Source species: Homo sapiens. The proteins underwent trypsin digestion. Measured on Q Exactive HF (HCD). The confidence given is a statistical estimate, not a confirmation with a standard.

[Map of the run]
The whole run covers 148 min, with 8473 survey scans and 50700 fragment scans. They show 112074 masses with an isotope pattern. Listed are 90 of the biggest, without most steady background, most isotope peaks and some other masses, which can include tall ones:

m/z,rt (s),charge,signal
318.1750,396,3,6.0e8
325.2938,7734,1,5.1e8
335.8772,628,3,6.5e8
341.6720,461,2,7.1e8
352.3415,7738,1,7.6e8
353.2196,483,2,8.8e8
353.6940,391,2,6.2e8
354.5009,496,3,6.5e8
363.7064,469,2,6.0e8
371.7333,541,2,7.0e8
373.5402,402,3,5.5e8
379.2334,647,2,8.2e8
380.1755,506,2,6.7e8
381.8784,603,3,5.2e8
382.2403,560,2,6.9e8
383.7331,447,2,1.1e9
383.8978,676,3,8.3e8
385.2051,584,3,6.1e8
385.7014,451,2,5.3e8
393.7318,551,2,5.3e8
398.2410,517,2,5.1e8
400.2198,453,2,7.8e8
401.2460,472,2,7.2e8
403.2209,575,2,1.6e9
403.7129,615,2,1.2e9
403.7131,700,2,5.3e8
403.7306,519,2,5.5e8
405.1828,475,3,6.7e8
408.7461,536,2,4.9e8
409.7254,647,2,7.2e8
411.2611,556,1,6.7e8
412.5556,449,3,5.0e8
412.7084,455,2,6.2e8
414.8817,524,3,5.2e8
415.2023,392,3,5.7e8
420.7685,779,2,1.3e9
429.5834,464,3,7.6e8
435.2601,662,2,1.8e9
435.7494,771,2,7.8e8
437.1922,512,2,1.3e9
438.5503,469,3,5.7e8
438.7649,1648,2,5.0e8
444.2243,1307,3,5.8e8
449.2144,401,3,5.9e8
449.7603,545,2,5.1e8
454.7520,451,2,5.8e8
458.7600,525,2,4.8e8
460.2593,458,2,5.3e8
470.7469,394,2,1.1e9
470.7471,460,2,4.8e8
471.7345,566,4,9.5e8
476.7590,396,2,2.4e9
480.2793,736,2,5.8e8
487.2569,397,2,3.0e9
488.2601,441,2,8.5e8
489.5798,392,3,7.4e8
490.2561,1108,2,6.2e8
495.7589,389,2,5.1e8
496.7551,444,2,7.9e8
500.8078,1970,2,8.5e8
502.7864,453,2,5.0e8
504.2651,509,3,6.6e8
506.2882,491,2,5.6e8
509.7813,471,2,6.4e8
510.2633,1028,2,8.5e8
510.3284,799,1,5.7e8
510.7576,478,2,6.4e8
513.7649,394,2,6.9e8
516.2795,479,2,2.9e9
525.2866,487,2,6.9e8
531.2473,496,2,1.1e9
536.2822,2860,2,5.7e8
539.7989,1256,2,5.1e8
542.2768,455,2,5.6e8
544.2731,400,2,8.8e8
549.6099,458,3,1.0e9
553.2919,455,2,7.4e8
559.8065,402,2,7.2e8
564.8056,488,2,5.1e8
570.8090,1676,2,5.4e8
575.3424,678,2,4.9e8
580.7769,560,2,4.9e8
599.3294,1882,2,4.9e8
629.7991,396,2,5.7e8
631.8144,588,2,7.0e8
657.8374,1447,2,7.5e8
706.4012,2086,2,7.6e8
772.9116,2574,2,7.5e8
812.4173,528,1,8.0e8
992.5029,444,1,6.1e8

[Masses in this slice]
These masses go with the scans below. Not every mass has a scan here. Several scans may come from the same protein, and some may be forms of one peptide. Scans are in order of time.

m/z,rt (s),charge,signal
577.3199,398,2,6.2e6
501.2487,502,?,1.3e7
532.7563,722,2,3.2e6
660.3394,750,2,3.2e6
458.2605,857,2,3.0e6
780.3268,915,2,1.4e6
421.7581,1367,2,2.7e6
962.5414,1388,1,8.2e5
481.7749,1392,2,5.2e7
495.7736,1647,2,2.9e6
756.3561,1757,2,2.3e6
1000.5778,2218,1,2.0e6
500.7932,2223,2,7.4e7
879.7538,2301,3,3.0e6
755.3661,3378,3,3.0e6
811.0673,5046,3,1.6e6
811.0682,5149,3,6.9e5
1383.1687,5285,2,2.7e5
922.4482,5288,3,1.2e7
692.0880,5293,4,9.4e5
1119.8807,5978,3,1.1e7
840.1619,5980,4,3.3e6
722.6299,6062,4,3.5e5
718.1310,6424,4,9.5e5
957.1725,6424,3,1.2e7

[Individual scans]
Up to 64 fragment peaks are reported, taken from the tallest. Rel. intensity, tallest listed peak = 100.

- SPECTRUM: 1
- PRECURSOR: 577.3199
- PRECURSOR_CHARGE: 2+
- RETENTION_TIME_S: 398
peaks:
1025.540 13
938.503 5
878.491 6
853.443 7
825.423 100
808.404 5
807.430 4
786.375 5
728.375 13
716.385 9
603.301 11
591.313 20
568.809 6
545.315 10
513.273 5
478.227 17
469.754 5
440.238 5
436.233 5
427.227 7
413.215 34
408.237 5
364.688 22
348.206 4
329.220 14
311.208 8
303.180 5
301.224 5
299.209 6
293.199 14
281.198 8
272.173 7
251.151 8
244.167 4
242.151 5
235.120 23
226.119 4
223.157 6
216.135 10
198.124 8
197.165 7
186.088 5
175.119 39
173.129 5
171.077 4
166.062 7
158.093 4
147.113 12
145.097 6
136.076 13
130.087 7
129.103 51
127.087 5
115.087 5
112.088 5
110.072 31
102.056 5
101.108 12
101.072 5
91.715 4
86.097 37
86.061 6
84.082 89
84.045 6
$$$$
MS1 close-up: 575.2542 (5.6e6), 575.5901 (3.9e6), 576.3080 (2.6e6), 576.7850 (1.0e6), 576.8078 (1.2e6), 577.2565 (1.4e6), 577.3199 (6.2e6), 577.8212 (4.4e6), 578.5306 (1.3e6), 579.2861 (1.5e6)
Candidate peptides:
- KSIPHITSDR	99%
From: Dihydropyrimidinase-related protein 1 (CRMP1, Q14194)
Ions assigned: 84.082 -> immonium K-NH3; 86.097 -> immonium L/I; 101.108 -> a1; 110.072 -> immonium H; 112.088 -> immonium R-NH3; 158.093 -> y1-NH3; 175.119 -> y1; 198.124 -> b2-H2O; 216.135 -> b2; 223.157 -> int HI-CO; 235.120 -> int PH; 251.151 -> int HI; 301.224 -> a3; 311.208 -> b3-H2O; 329.220 -> b3; 348.206 -> int IPH; 364.688 -> y6++; 413.215 -> y7++; 469.754 -> y8++; 478.227 -> y4; 513.273 -> y9++; 545.315 -> b5-H2O; 568.809 -> precursor-NH3++; 591.313 -> y5; 728.375 -> y6; 808.404 -> y7-NH3; 825.423 -> y7; 938.503 -> y8; 1025.540 -> y9

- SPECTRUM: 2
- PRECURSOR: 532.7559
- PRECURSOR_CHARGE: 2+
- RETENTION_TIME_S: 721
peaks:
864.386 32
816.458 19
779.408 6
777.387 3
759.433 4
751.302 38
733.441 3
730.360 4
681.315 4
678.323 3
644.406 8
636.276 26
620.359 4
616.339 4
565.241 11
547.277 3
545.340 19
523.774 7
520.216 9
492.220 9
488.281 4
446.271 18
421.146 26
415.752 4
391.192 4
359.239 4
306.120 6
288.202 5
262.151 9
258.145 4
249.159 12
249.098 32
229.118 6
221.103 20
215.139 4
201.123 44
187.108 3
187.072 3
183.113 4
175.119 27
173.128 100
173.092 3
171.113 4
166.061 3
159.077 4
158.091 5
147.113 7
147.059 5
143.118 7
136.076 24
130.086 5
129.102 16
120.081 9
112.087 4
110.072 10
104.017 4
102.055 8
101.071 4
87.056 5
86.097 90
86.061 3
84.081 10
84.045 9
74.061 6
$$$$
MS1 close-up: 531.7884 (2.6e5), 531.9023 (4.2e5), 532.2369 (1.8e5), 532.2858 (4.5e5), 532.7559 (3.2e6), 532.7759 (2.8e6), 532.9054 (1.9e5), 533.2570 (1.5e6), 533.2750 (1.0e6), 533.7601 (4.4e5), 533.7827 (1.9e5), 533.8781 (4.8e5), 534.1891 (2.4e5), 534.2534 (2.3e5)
Candidate peptides:
- SLLDAC[+71.0371]ESR	99%
From: Spectrin beta chain, non-erythrocytic 1 (SPTBN1, Q01082)
Ions assigned: 84.045 -> immonium E-H2O; 86.097 -> immonium L/I; 102.055 -> immonium E; 112.087 -> immonium R-NH3; 158.091 -> y1-NH3; 159.077 -> int DA-CO; 173.128 -> a2; 175.119 -> y1; 183.113 -> b2-H2O; 187.072 -> int DA; 201.123 -> b2; 229.118 -> int LD; 262.151 -> y2; 391.192 -> y3; 565.241 -> y4; 636.276 -> y5; 751.302 -> y6; 864.386 -> y7

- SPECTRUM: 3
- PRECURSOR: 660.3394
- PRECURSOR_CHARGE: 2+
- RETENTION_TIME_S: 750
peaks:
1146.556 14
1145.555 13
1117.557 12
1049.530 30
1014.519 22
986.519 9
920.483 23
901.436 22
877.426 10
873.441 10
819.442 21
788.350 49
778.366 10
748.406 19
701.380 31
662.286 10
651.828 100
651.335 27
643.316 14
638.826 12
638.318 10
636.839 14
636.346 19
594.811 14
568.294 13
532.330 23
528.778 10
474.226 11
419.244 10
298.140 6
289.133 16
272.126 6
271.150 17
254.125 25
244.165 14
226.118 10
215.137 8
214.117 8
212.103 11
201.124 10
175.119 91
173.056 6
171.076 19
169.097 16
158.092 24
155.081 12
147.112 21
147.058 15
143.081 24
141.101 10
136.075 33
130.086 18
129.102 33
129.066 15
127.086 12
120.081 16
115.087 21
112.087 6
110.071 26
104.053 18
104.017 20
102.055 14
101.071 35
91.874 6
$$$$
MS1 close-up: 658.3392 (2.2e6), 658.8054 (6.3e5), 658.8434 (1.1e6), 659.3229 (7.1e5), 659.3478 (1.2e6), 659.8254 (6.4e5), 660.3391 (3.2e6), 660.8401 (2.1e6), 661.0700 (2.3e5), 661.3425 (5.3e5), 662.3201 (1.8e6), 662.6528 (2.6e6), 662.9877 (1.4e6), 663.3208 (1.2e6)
Candidate peptides:
- NRETASELLMR	99%
From: Spectrin beta chain, non-erythrocytic 1 (SPTBN1, Q01082)
Ions assigned: 102.055 -> immonium E; 104.053 -> immonium M; 112.087 -> immonium R-NH3; 158.092 -> y1-NH3; 175.119 -> y1; 254.125 -> b2-NH3; 271.150 -> b2; 289.133 -> y2-NH3; 419.244 -> y3; 532.330 -> y4; 594.811 -> y10-NH3++; 651.335 -> precursor-H2O++; 651.828 -> precursor-NH3++; 748.406 -> y6; 788.350 -> b7; 819.442 -> y7; 873.441 -> a8; 901.436 -> b8; 920.483 -> y8; 986.519 -> a9; 1014.519 -> b9; 1049.530 -> y9; 1145.555 -> b10; 1146.556 -> b10 M+1

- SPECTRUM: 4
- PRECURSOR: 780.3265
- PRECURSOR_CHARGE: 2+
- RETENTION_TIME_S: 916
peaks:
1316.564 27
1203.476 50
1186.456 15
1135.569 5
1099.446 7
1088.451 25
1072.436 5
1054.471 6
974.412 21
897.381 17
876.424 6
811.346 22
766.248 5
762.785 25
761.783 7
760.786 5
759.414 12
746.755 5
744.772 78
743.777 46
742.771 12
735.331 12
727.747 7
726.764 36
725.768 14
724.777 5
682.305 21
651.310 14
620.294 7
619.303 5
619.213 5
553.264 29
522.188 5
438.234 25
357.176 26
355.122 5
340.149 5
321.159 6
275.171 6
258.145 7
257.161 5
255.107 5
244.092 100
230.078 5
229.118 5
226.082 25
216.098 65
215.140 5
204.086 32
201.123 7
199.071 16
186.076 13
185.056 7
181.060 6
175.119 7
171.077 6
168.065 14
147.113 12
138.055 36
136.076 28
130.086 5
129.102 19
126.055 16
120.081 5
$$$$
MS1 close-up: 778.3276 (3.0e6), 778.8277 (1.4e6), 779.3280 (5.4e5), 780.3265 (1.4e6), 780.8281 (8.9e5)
Candidate peptides:
- NEIDNYEEDYQK	99%
From: Spectrin beta chain, non-erythrocytic 1 (SPTBN1, Q01082)
Ions assigned: 129.102 -> y1-H2O; 130.086 -> y1-NH3; 136.076 -> immonium Y; 147.113 -> y1; 201.123 -> int ID-CO; 216.098 -> a2; 226.082 -> b2-H2O; 229.118 -> int ID; 230.078 -> int DN; 244.092 -> b2; 257.161 -> y2-H2O; 258.145 -> y2-NH3; 275.171 -> y2; 340.149 -> b3-NH3; 357.176 -> b3; 438.234 -> y3; 553.264 -> y4; 682.305 -> y5; 811.346 -> y6; 974.412 -> y7; 1088.451 -> y8; 1186.456 -> y9-NH3; 1203.476 -> y9; 1316.564 -> y10

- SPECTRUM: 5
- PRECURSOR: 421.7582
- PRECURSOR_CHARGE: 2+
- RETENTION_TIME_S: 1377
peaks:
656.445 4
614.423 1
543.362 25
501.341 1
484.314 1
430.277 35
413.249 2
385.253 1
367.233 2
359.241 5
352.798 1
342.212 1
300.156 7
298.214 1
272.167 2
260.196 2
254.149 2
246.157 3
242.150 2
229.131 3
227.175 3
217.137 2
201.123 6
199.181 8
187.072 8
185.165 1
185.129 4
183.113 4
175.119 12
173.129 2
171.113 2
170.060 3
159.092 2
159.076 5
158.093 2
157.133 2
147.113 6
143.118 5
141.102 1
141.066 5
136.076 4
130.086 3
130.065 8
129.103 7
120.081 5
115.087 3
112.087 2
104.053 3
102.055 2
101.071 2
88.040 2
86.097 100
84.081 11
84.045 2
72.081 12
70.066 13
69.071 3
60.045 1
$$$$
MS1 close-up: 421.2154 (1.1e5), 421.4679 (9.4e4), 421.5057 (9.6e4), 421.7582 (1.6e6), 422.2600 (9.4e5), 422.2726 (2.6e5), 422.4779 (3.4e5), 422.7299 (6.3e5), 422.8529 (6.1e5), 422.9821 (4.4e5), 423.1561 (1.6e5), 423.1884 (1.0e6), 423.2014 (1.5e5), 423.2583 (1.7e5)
Candidate peptides:
- ADIIALAR	99%
From: Dihydropyrimidinase-related protein 1 (CRMP1, Q14194)
Ions assigned: 86.097 -> immonium L/I; 88.040 -> immonium D; 112.087 -> immonium R-NH3; 157.133 -> int IA-CO; 158.093 -> y1-NH3; 159.076 -> a2; 175.119 -> y1; 185.129 -> int IA; 187.072 -> b2; 199.181 -> int II-CO; 227.175 -> int II; 229.131 -> y2-NH3; 246.157 -> y2; 298.214 -> int IIA; 300.156 -> b3; 342.212 -> y3-NH3; 359.241 -> y3; 413.249 -> precursor-NH3++; 430.277 -> y4; 543.362 -> y5; 656.445 -> y6

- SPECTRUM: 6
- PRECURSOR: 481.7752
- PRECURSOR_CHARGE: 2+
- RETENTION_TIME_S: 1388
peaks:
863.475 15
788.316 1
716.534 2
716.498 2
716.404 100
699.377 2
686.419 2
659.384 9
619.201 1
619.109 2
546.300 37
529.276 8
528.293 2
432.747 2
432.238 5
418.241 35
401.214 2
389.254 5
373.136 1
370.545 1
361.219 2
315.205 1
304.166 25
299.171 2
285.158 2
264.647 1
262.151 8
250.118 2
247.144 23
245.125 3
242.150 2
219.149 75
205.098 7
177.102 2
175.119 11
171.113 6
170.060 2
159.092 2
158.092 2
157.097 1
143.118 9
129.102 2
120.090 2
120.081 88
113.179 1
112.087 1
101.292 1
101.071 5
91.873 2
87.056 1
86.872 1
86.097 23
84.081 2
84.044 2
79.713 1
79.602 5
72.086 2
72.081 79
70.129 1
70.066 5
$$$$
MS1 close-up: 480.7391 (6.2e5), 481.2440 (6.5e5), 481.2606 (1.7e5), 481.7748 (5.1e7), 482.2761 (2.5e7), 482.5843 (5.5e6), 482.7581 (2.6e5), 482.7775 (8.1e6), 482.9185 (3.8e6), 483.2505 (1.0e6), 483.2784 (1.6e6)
Candidate peptides:
- VFGLQGVSR	99%
From: Dihydropyrimidinase-related protein 1 (CRMP1, Q14194)
Ions assigned: 72.081 -> immonium V; 84.044 -> immonium Q-NH3; 86.097 -> immonium L/I; 101.071 -> immonium Q; 112.087 -> immonium R-NH3; 120.081 -> immonium F; 129.102 -> int GV-CO; 143.118 -> int GL-CO; 157.097 -> int GV; 158.092 -> y1-NH3; 171.113 -> int GL; 175.119 -> y1; 177.102 -> int FG-CO; 205.098 -> int FG; 219.149 -> a2; 242.150 -> int LQ; 245.125 -> y2-NH3; 247.144 -> b2; 262.151 -> y2; 264.647 -> y5-H2O++; 285.158 -> int QGV; 299.171 -> int GLQ; 304.166 -> b3; 361.219 -> y3; 401.214 -> y4-NH3; 418.241 -> y4; 432.238 -> y8++; 528.293 -> y5-H2O; 529.276 -> y5-NH3; 546.300 -> y5; 659.384 -> y6; 699.377 -> y7-NH3; 716.404 -> y7; 863.475 -> y8

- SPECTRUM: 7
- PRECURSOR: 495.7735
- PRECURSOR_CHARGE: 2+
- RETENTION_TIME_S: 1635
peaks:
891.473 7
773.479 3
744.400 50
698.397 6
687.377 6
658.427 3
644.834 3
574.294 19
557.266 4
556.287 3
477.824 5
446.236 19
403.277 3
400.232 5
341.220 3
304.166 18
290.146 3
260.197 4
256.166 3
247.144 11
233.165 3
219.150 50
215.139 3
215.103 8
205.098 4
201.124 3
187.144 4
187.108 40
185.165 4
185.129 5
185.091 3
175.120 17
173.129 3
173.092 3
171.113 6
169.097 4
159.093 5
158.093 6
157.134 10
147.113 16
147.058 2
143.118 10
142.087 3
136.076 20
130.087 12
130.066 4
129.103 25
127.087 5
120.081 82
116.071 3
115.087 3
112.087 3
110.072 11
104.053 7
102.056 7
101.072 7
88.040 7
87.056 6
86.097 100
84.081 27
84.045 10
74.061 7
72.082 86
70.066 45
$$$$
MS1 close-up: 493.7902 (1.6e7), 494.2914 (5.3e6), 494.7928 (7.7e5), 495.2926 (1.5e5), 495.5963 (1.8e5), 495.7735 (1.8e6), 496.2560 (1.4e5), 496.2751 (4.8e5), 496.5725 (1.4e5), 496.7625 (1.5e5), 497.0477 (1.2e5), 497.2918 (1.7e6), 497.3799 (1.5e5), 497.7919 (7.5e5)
Against scan 6, the neutral mass is about 28.00 Da heavier. Shared peaks include scan 6's b2, b3 and y1. Moved by the same mass: scan 6's y2 to 290.146, y4 to 446.236, y5 to 574.294, y6 to 687.377, y7 to 744.400.
Candidate peptides:
- VFGLQGVS[+27.9949]R	90%
From: Dihydropyrimidinase-related protein 1 (CRMP1, Q14194)
Ions assigned: 72.082 -> immonium V; 84.045 -> immonium Q-NH3; 86.097 -> immonium L/I; 101.072 -> immonium Q; 112.087 -> immonium R-NH3; 120.081 -> immonium F; 143.118 -> int GL-CO; 158.093 -> y1-NH3; 171.113 -> int GL; 175.120 -> y1; 187.108 -> int VS[+27.9949]-CO; 205.098 -> int FG; 215.103 -> int VS[+27.9949]; 219.150 -> a2; 247.144 -> b2; 290.146 -> y2; 304.166 -> b3; 446.236 -> y4; 556.287 -> y5-H2O; 557.266 -> y5-NH3; 574.294 -> y5; 687.377 -> y6; 744.400 -> y7; 891.473 -> y8

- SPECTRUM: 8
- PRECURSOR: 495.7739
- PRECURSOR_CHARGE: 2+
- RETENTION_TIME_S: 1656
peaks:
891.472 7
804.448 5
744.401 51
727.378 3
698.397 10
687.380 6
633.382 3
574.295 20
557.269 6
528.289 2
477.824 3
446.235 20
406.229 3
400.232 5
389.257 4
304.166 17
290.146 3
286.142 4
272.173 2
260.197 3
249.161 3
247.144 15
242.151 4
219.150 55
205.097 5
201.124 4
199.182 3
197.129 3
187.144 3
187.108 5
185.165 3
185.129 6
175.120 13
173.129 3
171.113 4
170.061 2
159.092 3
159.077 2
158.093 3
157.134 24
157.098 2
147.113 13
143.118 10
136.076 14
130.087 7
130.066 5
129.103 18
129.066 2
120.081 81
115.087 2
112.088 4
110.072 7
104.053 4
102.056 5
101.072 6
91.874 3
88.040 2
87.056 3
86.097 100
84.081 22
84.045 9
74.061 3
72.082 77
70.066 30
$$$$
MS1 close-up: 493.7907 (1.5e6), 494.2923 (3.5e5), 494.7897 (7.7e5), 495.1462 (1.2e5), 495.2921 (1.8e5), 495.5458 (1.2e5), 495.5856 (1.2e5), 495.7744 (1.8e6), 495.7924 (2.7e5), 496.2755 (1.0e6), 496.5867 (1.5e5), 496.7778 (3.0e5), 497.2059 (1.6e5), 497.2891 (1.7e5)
The same precursor as scan 7 and at about the same time. The peaks in common include that scan's b3, y1, y2, y4, y5, y6, y7 and y8.
Candidate peptides:
- VFGLQGVS[+27.9949]R	90%
From: Dihydropyrimidinase-related protein 1 (CRMP1, Q14194)
Ions assigned: 72.082 -> immonium V; 84.045 -> immonium Q-NH3; 86.097 -> immonium L/I; 101.072 -> immonium Q; 112.088 -> immonium R-NH3; 120.081 -> immonium F; 129.103 -> int GV-CO; 143.118 -> int GL-CO; 157.098 -> int GV; 158.093 -> y1-NH3; 171.113 -> int GL; 175.120 -> y1; 205.097 -> int FG; 219.150 -> a2; 242.151 -> int LQ; 247.144 -> b2; 290.146 -> y2; 304.166 -> b3; 446.235 -> y4; 557.269 -> y5-NH3; 574.295 -> y5; 687.380 -> y6; 727.378 -> y7-NH3; 744.401 -> y7; 891.472 -> y8

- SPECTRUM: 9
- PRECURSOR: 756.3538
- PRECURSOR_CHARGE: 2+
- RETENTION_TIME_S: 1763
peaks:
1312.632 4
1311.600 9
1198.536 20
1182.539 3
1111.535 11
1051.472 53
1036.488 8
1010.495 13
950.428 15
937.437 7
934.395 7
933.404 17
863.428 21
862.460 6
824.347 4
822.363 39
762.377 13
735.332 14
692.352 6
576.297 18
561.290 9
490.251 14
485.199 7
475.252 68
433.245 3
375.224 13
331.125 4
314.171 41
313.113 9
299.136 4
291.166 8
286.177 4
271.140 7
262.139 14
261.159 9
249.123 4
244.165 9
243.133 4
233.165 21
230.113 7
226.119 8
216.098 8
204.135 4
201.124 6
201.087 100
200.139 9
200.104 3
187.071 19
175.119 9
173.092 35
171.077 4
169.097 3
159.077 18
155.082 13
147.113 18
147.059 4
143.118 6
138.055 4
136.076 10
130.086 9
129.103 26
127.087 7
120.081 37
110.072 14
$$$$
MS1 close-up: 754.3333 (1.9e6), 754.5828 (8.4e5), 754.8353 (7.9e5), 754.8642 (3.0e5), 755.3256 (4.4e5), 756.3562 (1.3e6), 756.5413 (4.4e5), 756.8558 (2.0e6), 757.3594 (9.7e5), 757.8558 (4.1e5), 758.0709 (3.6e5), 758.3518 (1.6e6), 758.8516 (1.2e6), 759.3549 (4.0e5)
Candidate peptides:
- AELFTQSC[+71.0371]ADLDK	99%
From: Spectrin beta chain, non-erythrocytic 1 (SPTBN1, Q01082)
Ions assigned: 120.081 -> immonium F; 129.103 -> y1-H2O; 130.086 -> y1-NH3; 147.113 -> y1; 173.092 -> a2; 201.087 -> b2; 216.098 -> int QS; 230.113 -> int TQ; 233.165 -> int LF-CO; 243.133 -> int EL; 249.123 -> int FT; 261.159 -> int LF; 262.139 -> y2; 286.177 -> a3; 314.171 -> b3; 375.224 -> y3; 490.251 -> y4; 561.290 -> y5; 735.332 -> y6; 822.363 -> y7; 933.404 -> b8-H2O; 934.395 -> b8-NH3; 950.428 -> y8; 1051.472 -> y9; 1198.536 -> y10; 1311.600 -> y11
Further peaks fit a co-eluting peptide: DASGATFTWTPSSGK [z=2] - 187.071 -> b2; 204.135 -> y2; 291.166 -> y3; 331.125 -> b4; 475.252 -> y5; 576.297 -> y6; 762.377 -> y7; 863.428 -> y8; 1010.495 -> y9; 1111.535 -> y10

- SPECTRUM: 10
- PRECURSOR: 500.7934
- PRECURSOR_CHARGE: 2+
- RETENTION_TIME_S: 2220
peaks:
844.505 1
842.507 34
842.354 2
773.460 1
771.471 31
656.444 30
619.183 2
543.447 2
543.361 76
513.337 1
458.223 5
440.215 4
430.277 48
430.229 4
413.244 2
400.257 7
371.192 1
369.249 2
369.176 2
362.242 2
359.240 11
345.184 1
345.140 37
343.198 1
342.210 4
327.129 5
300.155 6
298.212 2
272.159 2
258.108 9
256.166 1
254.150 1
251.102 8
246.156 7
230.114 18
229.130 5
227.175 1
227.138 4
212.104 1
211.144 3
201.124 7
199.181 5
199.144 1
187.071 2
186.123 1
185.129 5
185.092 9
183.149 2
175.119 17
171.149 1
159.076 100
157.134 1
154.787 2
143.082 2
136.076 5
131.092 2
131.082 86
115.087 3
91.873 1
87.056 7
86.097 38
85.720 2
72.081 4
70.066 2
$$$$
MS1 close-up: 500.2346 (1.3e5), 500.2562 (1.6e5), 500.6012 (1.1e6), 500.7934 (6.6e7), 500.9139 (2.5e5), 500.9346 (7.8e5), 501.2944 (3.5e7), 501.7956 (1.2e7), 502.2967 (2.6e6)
Compared with scan 5, this peptide measures about 158.07 Da heavier. The peaks in common include that scan's y1, y2, y3, y4, y5 and y6. Moved by the same mass: scan 5's b2 to 345.140 (b4 here), b3 to 458.223 (b5 here).
Candidate peptides:
- SAADIIALAR	99%
From: Dihydropyrimidinase-related protein 1 (CRMP1, Q14194)
Ions assigned: 86.097 -> immonium L/I; 115.087 -> int AA-CO; 131.082 -> a2; 143.082 -> int AA; 157.134 -> int IA-CO; 159.076 -> b2; 175.119 -> y1; 185.129 -> int IA; 187.071 -> int AD; 199.181 -> int II-CO; 212.104 -> b3-H2O; 227.175 -> int II; 229.130 -> y2-NH3; 230.114 -> b3; 246.156 -> y2; 256.166 -> int ALA; 258.108 -> int AAD; 298.212 -> int IIA; 300.155 -> int ADI; 327.129 -> b4-H2O; 342.210 -> y3-NH3; 345.140 -> b4; 359.240 -> y3; 369.249 -> int IALA; 371.192 -> int AADI; 430.229 -> a5; 430.277 -> y4; 440.215 -> b5-H2O; 458.223 -> b5; 543.361 -> y5; 656.444 -> y6; 771.471 -> y7; 842.507 -> y8

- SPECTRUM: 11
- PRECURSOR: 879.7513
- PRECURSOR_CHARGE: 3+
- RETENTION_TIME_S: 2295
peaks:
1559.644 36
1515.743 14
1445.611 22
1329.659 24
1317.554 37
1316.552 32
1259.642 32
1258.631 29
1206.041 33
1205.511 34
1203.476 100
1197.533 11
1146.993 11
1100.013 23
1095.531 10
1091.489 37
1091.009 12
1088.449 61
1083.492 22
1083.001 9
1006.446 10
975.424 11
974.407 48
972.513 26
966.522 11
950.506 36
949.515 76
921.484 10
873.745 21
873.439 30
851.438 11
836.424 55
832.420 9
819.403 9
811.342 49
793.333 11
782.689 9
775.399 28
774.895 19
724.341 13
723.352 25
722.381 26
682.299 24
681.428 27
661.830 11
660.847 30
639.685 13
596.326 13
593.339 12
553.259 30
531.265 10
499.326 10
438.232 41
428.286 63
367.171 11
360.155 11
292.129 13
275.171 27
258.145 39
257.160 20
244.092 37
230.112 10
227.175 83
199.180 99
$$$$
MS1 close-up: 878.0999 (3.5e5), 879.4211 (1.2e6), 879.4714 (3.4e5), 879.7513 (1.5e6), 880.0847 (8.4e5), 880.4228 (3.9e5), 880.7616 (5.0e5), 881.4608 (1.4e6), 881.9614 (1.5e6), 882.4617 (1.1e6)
Candidate peptides:
- LLTQHENIKNEIDNYEEDYQK via the M+1 peak	90%
From: Spectrin beta chain, non-erythrocytic 1 (SPTBN1, Q01082)
Ions assigned: 199.180 -> a2; 227.175 -> b2; 230.112 -> int TQ; 244.092 -> int EN; 257.160 -> y2-H2O; 258.145 -> y2-NH3; 275.171 -> y2; 292.129 -> int YQ; 367.171 -> int TQH; 438.232 -> y3; 553.259 -> y4; 593.339 -> b5; 596.326 -> b10++; 660.847 -> b11++; 682.299 -> y5; 722.381 -> b6; 774.895 -> b13++; 775.399 -> b13++ M+1; 793.333 -> y6-H2O; 811.342 -> y6; 819.403 -> b7-NH3; 836.424 -> b7; 873.745 -> precursor-NH3+++; 949.515 -> b8; 974.407 -> y7; 1088.449 -> y8; 1091.489 -> b18-NH3++; 1100.013 -> b18++; 1203.476 -> y9; 1316.552 -> y10; 1317.554 -> y10 M+1; 1445.611 -> y11; 1559.644 -> y12

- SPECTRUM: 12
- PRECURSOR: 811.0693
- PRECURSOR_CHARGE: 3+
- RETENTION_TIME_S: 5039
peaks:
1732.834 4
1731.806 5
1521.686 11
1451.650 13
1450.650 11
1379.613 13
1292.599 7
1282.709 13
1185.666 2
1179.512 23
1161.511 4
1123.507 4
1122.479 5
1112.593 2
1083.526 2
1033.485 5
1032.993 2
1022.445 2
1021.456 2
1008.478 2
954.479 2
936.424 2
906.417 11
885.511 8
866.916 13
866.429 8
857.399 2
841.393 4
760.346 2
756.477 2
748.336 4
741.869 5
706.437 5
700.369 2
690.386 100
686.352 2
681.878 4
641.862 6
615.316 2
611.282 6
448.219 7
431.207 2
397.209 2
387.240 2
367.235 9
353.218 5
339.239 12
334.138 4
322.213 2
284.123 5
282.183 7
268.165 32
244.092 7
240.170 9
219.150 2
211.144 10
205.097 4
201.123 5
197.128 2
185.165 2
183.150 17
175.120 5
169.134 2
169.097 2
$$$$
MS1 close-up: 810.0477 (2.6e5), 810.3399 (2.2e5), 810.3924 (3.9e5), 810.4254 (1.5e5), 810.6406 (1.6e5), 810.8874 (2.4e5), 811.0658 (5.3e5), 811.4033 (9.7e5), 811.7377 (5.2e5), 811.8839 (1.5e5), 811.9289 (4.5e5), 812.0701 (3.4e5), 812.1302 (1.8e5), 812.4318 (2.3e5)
Candidate peptides:
- GPLVFGEPIAASLGTDGTHYWS[+27.9949]K	90%
From: Dihydropyrimidinase-related protein 1 (CRMP1, Q14194)
Ions assigned: 240.170 -> a3; 268.165 -> b3; 282.183 -> int PIA; 284.123 -> int GEP; 334.138 -> int FGE; 339.239 -> a4; 353.218 -> int PIAA; 367.235 -> b4; 397.209 -> int GEPI; 448.219 -> y3; 611.282 -> y4; 700.369 -> b7; 748.336 -> y5; 857.399 -> y16-H2O++; 866.429 -> y16++; 906.417 -> y7; 1021.456 -> y8; 1032.993 -> y19++; 1122.479 -> y9; 1161.511 -> y10-H2O; 1179.512 -> y10; 1292.599 -> y11; 1379.613 -> y12; 1450.650 -> y13; 1451.650 -> y13 M+1; 1521.686 -> y14; 1731.806 -> y16

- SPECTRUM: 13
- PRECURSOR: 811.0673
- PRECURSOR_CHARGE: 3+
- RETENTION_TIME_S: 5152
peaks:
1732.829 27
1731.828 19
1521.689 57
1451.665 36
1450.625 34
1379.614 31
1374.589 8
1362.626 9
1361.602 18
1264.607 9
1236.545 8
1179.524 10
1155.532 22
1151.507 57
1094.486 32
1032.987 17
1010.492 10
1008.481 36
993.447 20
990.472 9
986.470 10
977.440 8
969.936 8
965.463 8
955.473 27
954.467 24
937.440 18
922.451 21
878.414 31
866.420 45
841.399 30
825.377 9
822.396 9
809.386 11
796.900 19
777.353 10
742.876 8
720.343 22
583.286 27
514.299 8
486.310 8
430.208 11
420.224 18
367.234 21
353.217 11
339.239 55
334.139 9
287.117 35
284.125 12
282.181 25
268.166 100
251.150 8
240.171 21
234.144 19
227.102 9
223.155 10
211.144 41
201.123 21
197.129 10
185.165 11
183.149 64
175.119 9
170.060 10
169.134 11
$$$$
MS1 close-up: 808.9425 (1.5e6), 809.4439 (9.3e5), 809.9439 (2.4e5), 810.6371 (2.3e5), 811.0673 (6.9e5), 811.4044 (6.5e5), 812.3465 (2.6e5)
Same precursor as scan 12, but 2 min later. A modification may sit on another residue here, which would move the fragments between the two sites. Recurring here: scan 12's b3, b4, y12, y14, y16, y16++ and y19++.
Candidate peptides:
- GPLVFGEPIAAS[+27.9949]LGTDGTHYWSK	90%
From: Dihydropyrimidinase-related protein 1 (CRMP1, Q14194)
Ions assigned: 183.149 -> int PL-CO; 211.144 -> int PL; 227.102 -> int EP; 234.144 -> y2; 240.171 -> a3; 268.166 -> b3; 282.181 -> int PIA; 284.125 -> int GEP; 334.139 -> int FGE; 339.239 -> a4; 353.217 -> int PIAA; 367.234 -> b4; 420.224 -> y3; 514.299 -> b5; 583.286 -> y4; 720.343 -> y5; 809.386 -> y15-NH3++; 866.420 -> y16++; 878.414 -> y7; 993.447 -> y8; 1032.987 -> y19++; 1094.486 -> y9; 1151.507 -> y10; 1264.607 -> y11; 1361.602 -> y12-H2O; 1379.614 -> y12; 1521.689 -> y14; 1731.828 -> y16; 1732.829 -> y16 M+1

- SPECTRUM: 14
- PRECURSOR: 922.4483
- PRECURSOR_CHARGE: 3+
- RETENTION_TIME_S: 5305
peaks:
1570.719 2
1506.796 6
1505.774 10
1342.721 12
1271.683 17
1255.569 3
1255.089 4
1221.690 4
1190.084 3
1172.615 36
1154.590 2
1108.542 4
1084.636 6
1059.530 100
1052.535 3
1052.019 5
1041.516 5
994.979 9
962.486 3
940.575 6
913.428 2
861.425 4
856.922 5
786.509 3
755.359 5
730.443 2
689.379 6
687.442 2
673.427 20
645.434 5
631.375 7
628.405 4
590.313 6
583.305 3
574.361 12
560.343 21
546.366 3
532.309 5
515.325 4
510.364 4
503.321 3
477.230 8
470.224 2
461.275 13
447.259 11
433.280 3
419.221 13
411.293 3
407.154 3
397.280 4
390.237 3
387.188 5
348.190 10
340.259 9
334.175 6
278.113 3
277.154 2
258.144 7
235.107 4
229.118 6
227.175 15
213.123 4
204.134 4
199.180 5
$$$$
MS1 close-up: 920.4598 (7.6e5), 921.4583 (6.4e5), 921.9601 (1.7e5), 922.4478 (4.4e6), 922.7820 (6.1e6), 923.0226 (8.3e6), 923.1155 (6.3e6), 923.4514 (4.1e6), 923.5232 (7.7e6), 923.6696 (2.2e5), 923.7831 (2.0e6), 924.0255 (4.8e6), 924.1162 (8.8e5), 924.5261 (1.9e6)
Candidate peptides:
- SAVEYNIFEGMEC[+71.0371]HGSPLVVISQGK	99%
From: Dihydropyrimidinase-related protein 1 (CRMP1, Q14194)
Ions assigned: 204.134 -> y2; 258.144 -> b3; 387.188 -> b4; 419.221 -> y4; 532.309 -> y5; 631.375 -> y6; 730.443 -> y7; 856.922 -> y16++; 940.575 -> y9; 994.979 -> y18++; 1084.636 -> y11; 1108.542 -> y20++; 1190.084 -> y21++; 1221.690 -> y12
Further peaks fit a co-eluting peptide: LLIYAVLPTGDVIGDSAK [z=2] - 227.175 -> b2; 340.259 -> b3; 477.230 -> y5; 503.321 -> b4; 574.361 -> b5; 590.313 -> y6; 673.427 -> b6; 689.379 -> y7; 786.509 -> b7; 861.425 -> y9; 1059.530 -> y11; 1172.615 -> y12; 1271.683 -> y13; 1342.721 -> y14; 1505.774 -> y15

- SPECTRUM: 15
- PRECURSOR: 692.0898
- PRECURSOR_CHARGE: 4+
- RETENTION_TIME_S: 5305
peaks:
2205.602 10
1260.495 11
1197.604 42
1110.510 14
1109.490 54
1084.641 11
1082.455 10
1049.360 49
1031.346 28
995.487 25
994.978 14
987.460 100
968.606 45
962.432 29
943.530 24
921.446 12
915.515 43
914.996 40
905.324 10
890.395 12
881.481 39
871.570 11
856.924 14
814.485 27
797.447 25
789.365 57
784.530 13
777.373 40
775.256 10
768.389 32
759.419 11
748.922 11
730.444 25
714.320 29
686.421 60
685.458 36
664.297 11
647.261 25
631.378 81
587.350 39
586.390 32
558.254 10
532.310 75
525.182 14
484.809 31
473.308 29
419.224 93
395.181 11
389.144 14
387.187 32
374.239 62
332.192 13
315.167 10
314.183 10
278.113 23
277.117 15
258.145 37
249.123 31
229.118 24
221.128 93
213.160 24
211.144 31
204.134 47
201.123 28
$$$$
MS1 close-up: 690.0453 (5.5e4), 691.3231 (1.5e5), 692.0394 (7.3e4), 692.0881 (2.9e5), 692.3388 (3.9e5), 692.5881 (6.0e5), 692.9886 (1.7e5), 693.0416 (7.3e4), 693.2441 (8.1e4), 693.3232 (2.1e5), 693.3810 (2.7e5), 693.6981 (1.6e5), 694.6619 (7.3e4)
Same neutral mass as scan 14, at another charge and at about the same time. The peaks in common include that scan's y2, y4, y5, y6, y7, y11, y16++ and y18++.
Candidate peptides:
- SAVEYNIFEGMEC[+71.0371]HGSPLVVISQGK	99%
From: Dihydropyrimidinase-related protein 1 (CRMP1, Q14194)
Ions assigned: 204.134 -> y2; 258.145 -> b3; 314.183 -> y3-H2O; 315.167 -> y3-NH3; 332.192 -> y3; 387.187 -> b4; 419.224 -> y4; 532.310 -> y5; 631.378 -> y6; 647.261 -> b6-NH3; 664.297 -> b6; 730.444 -> y7; 777.373 -> b7; 856.924 -> y16++; 921.446 -> y17++; 994.978 -> y18++; 995.487 -> y18++ M+1; 1084.641 -> y11; 1110.510 -> b10
Further peaks fit a co-eluting peptide: TFYGLHQDFPSVVLVGLGK [z=3] - 249.123 -> b2; 374.239 -> y4; 473.308 -> y5; 586.390 -> y6; 685.458 -> y7; 784.530 -> y8; 962.432 -> b8

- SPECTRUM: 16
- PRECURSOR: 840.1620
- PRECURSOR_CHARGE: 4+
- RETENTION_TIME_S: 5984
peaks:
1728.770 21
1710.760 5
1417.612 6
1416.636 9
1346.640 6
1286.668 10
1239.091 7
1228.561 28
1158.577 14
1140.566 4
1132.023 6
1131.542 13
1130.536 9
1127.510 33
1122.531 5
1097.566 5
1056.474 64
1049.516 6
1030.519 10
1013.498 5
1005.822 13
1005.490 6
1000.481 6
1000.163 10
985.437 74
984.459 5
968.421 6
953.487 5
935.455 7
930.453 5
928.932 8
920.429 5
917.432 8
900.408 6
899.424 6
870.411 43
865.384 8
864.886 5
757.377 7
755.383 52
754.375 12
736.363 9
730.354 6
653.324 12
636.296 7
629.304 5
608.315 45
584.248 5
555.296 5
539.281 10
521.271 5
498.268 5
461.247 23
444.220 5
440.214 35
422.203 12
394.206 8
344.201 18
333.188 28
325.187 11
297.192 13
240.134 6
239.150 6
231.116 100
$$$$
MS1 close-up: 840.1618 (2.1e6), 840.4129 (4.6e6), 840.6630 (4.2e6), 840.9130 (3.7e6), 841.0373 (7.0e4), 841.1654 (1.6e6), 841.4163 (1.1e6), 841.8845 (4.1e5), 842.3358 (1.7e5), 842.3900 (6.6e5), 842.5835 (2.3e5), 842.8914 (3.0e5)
Candidate peptides:
- MVIPGGIDVNTYLQKPSQGMTAADDFFQGTR	99%
From: Dihydropyrimidinase-related protein 1 (CRMP1, Q14194)
Ions assigned: 231.116 -> b2; 325.187 -> int IPGG; 333.188 -> y3; 344.201 -> b3; 440.214 -> int PGGID; 444.220 -> y4-NH3; 461.247 -> y4; 539.281 -> int PGGIDV; 555.296 -> b6; 608.315 -> y5; 755.383 -> y6; 864.886 -> y16++; 865.384 -> y16++ M+1; 870.411 -> y7; 920.429 -> y17-NH3++; 928.932 -> y17++; 984.459 -> y18-NH3++; 985.437 -> y8; 1005.490 -> y28+++; 1005.822 -> y28+++ M+1; 1056.474 -> y9; 1097.566 -> b11; 1122.531 -> y20-NH3++; 1127.510 -> y10; 1228.561 -> y11; 1710.760 -> y16-H2O; 1728.770 -> y16

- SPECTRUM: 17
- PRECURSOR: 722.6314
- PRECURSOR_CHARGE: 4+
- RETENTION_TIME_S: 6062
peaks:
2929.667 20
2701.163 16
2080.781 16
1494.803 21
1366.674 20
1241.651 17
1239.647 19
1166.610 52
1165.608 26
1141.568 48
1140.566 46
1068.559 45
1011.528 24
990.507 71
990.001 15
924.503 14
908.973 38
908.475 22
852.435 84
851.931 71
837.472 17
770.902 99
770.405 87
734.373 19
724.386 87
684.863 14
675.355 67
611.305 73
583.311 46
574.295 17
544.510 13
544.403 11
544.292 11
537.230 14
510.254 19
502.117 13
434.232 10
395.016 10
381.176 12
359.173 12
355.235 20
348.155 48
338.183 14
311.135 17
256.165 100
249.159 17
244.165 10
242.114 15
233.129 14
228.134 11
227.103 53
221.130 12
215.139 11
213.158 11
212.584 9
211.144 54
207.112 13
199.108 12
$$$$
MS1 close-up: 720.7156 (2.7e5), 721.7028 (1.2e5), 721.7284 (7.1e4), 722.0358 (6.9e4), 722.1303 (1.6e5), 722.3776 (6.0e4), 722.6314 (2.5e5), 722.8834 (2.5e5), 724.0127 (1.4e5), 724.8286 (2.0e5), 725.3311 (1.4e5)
Candidate peptides:
- AALVGGTTM[+15.9949]IIDHVVPEPGSSLLTSFEK via the M+2 peak	85%
- AALVGGTTMIIDHVVP[+15.9949]EPGSSLLTSFEK via the M+2 peak	5%
From: Dihydropyrimidinase-related protein 1 (CRMP1, Q14194)
Ions assigned for the first candidate: 242.114 -> int PGS; 256.165 -> b3; 355.235 -> b4; 381.176 -> int PEPG; 510.254 -> y4; 574.295 -> y11-H2O++; 583.311 -> y11++; 611.305 -> y5; 724.386 -> y6; 837.472 -> y7; 924.503 -> y8; 1011.528 -> y9; 1068.559 -> y10; 1165.608 -> y11; 1166.610 -> y11 M+1; 1494.803 -> b15

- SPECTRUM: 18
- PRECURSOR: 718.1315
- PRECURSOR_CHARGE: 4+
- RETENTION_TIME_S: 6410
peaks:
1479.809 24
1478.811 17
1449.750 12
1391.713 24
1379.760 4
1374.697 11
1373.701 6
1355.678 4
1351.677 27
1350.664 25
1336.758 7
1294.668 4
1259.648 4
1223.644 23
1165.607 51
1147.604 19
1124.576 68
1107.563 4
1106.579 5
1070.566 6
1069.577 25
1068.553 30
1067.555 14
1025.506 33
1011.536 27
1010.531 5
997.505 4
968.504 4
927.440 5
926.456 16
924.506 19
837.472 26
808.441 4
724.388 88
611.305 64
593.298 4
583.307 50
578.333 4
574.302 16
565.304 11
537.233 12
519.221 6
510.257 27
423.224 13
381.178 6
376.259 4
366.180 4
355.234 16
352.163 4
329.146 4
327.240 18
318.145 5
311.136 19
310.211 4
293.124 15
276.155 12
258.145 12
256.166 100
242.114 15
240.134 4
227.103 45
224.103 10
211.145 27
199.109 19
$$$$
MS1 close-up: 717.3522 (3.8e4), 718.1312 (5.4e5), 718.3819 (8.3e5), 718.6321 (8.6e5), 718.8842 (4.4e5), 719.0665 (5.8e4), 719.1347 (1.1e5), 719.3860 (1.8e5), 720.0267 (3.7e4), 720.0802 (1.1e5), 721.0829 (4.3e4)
Candidate peptides:
- AALVGGTTMIIDHVVPEPGSSLLTSFEK	99%
From: Dihydropyrimidinase-related protein 1 (CRMP1, Q14194)
Ions assigned: 199.109 -> int PE-CO; 224.103 -> int PGS-H2O; 227.103 -> int PE; 242.114 -> int PGS; 256.166 -> b3; 258.145 -> y2-H2O; 276.155 -> y2; 327.240 -> a4; 329.146 -> int PGSS; 352.163 -> int DHV; 355.234 -> b4; 366.180 -> int IDH; 381.178 -> int PEPG; 423.224 -> y3; 510.257 -> y4; 574.302 -> y11-H2O++; 583.307 -> y11++; 593.298 -> y5-H2O; 611.305 -> y5; 724.388 -> y6; 837.472 -> y7; 924.506 -> y8; 1011.536 -> y9; 1068.553 -> y10; 1147.604 -> y11-H2O; 1165.607 -> y11; 1373.701 -> y13-H2O; 1391.713 -> y13; 1478.811 -> b15; 1479.809 -> b15 M+1

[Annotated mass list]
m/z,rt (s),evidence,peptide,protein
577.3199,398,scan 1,KSIPHITSDR,CRMP1
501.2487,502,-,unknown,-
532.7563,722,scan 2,SLLDAC[+71.0371]ESR,SPTBN1
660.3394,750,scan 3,NRETASELLMR,SPTBN1
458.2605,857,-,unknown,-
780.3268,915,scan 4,NEIDNYEEDYQK,SPTBN1
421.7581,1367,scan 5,ADIIALAR,CRMP1
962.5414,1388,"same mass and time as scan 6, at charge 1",VFGLQGVSR,CRMP1
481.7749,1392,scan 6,VFGLQGVSR,CRMP1
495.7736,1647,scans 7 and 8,VFGLQGVS[+27.9949]R,CRMP1
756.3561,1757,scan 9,AELFTQSC[+71.0371]ADLDK,SPTBN1
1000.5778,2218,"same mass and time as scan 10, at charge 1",SAADIIALAR,CRMP1
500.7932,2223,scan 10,SAADIIALAR,CRMP1
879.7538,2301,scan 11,LLTQHENIKNEIDNYEEDYQK via the M+1 peak,SPTBN1
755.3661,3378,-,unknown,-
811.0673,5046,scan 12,GPLVFGEPIAASLGTDGTHYWS[+27.9949]K,CRMP1
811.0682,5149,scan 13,GPLVFGEPIAAS[+27.9949]LGTDGTHYWSK,CRMP1
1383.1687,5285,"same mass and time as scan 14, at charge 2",SAVEYNIFEGMEC[+71.0371]HGSPLVVISQGK,CRMP1
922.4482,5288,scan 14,SAVEYNIFEGMEC[+71.0371]HGSPLVVISQGK,CRMP1
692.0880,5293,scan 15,SAVEYNIFEGMEC[+71.0371]HGSPLVVISQGK,CRMP1
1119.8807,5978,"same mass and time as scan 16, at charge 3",MVIPGGIDVNTYLQKPSQGMTAADDFFQGTR,CRMP1
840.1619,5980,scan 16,MVIPGGIDVNTYLQKPSQGMTAADDFFQGTR,CRMP1
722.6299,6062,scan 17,AALVGGTTM[+15.9949]IIDHVVPEPGSSLLTSFEK via the M+2 peak (site uncertain),CRMP1
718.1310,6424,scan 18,AALVGGTTMIIDHVVPEPGSSLLTSFEK,CRMP1
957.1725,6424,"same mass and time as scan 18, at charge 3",AALVGGTTMIIDHVVPEPGSSLLTSFEK,CRMP1

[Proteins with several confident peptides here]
- Scans 1, 5, 6, 7, 8, 10, 12, 13, 14, 15, 16, 17 and 18: 8 peptides of Dihydropyrimidinase-related protein 1 (CRMP1, Q14194). These scans cover residues 7-16, 64-122, 259-268, 271-293, 427-451 and 488-496 of its 572 residues.
- Scans 2, 3, 4, 9 and 11: 5 peptides of Spectrin beta chain, non-erythrocytic 1 (SPTBN1, Q01082). These scans cover residues 1100-1120, 1260-1270, 1382-1394 and 1895-1903 of its 2364 residues.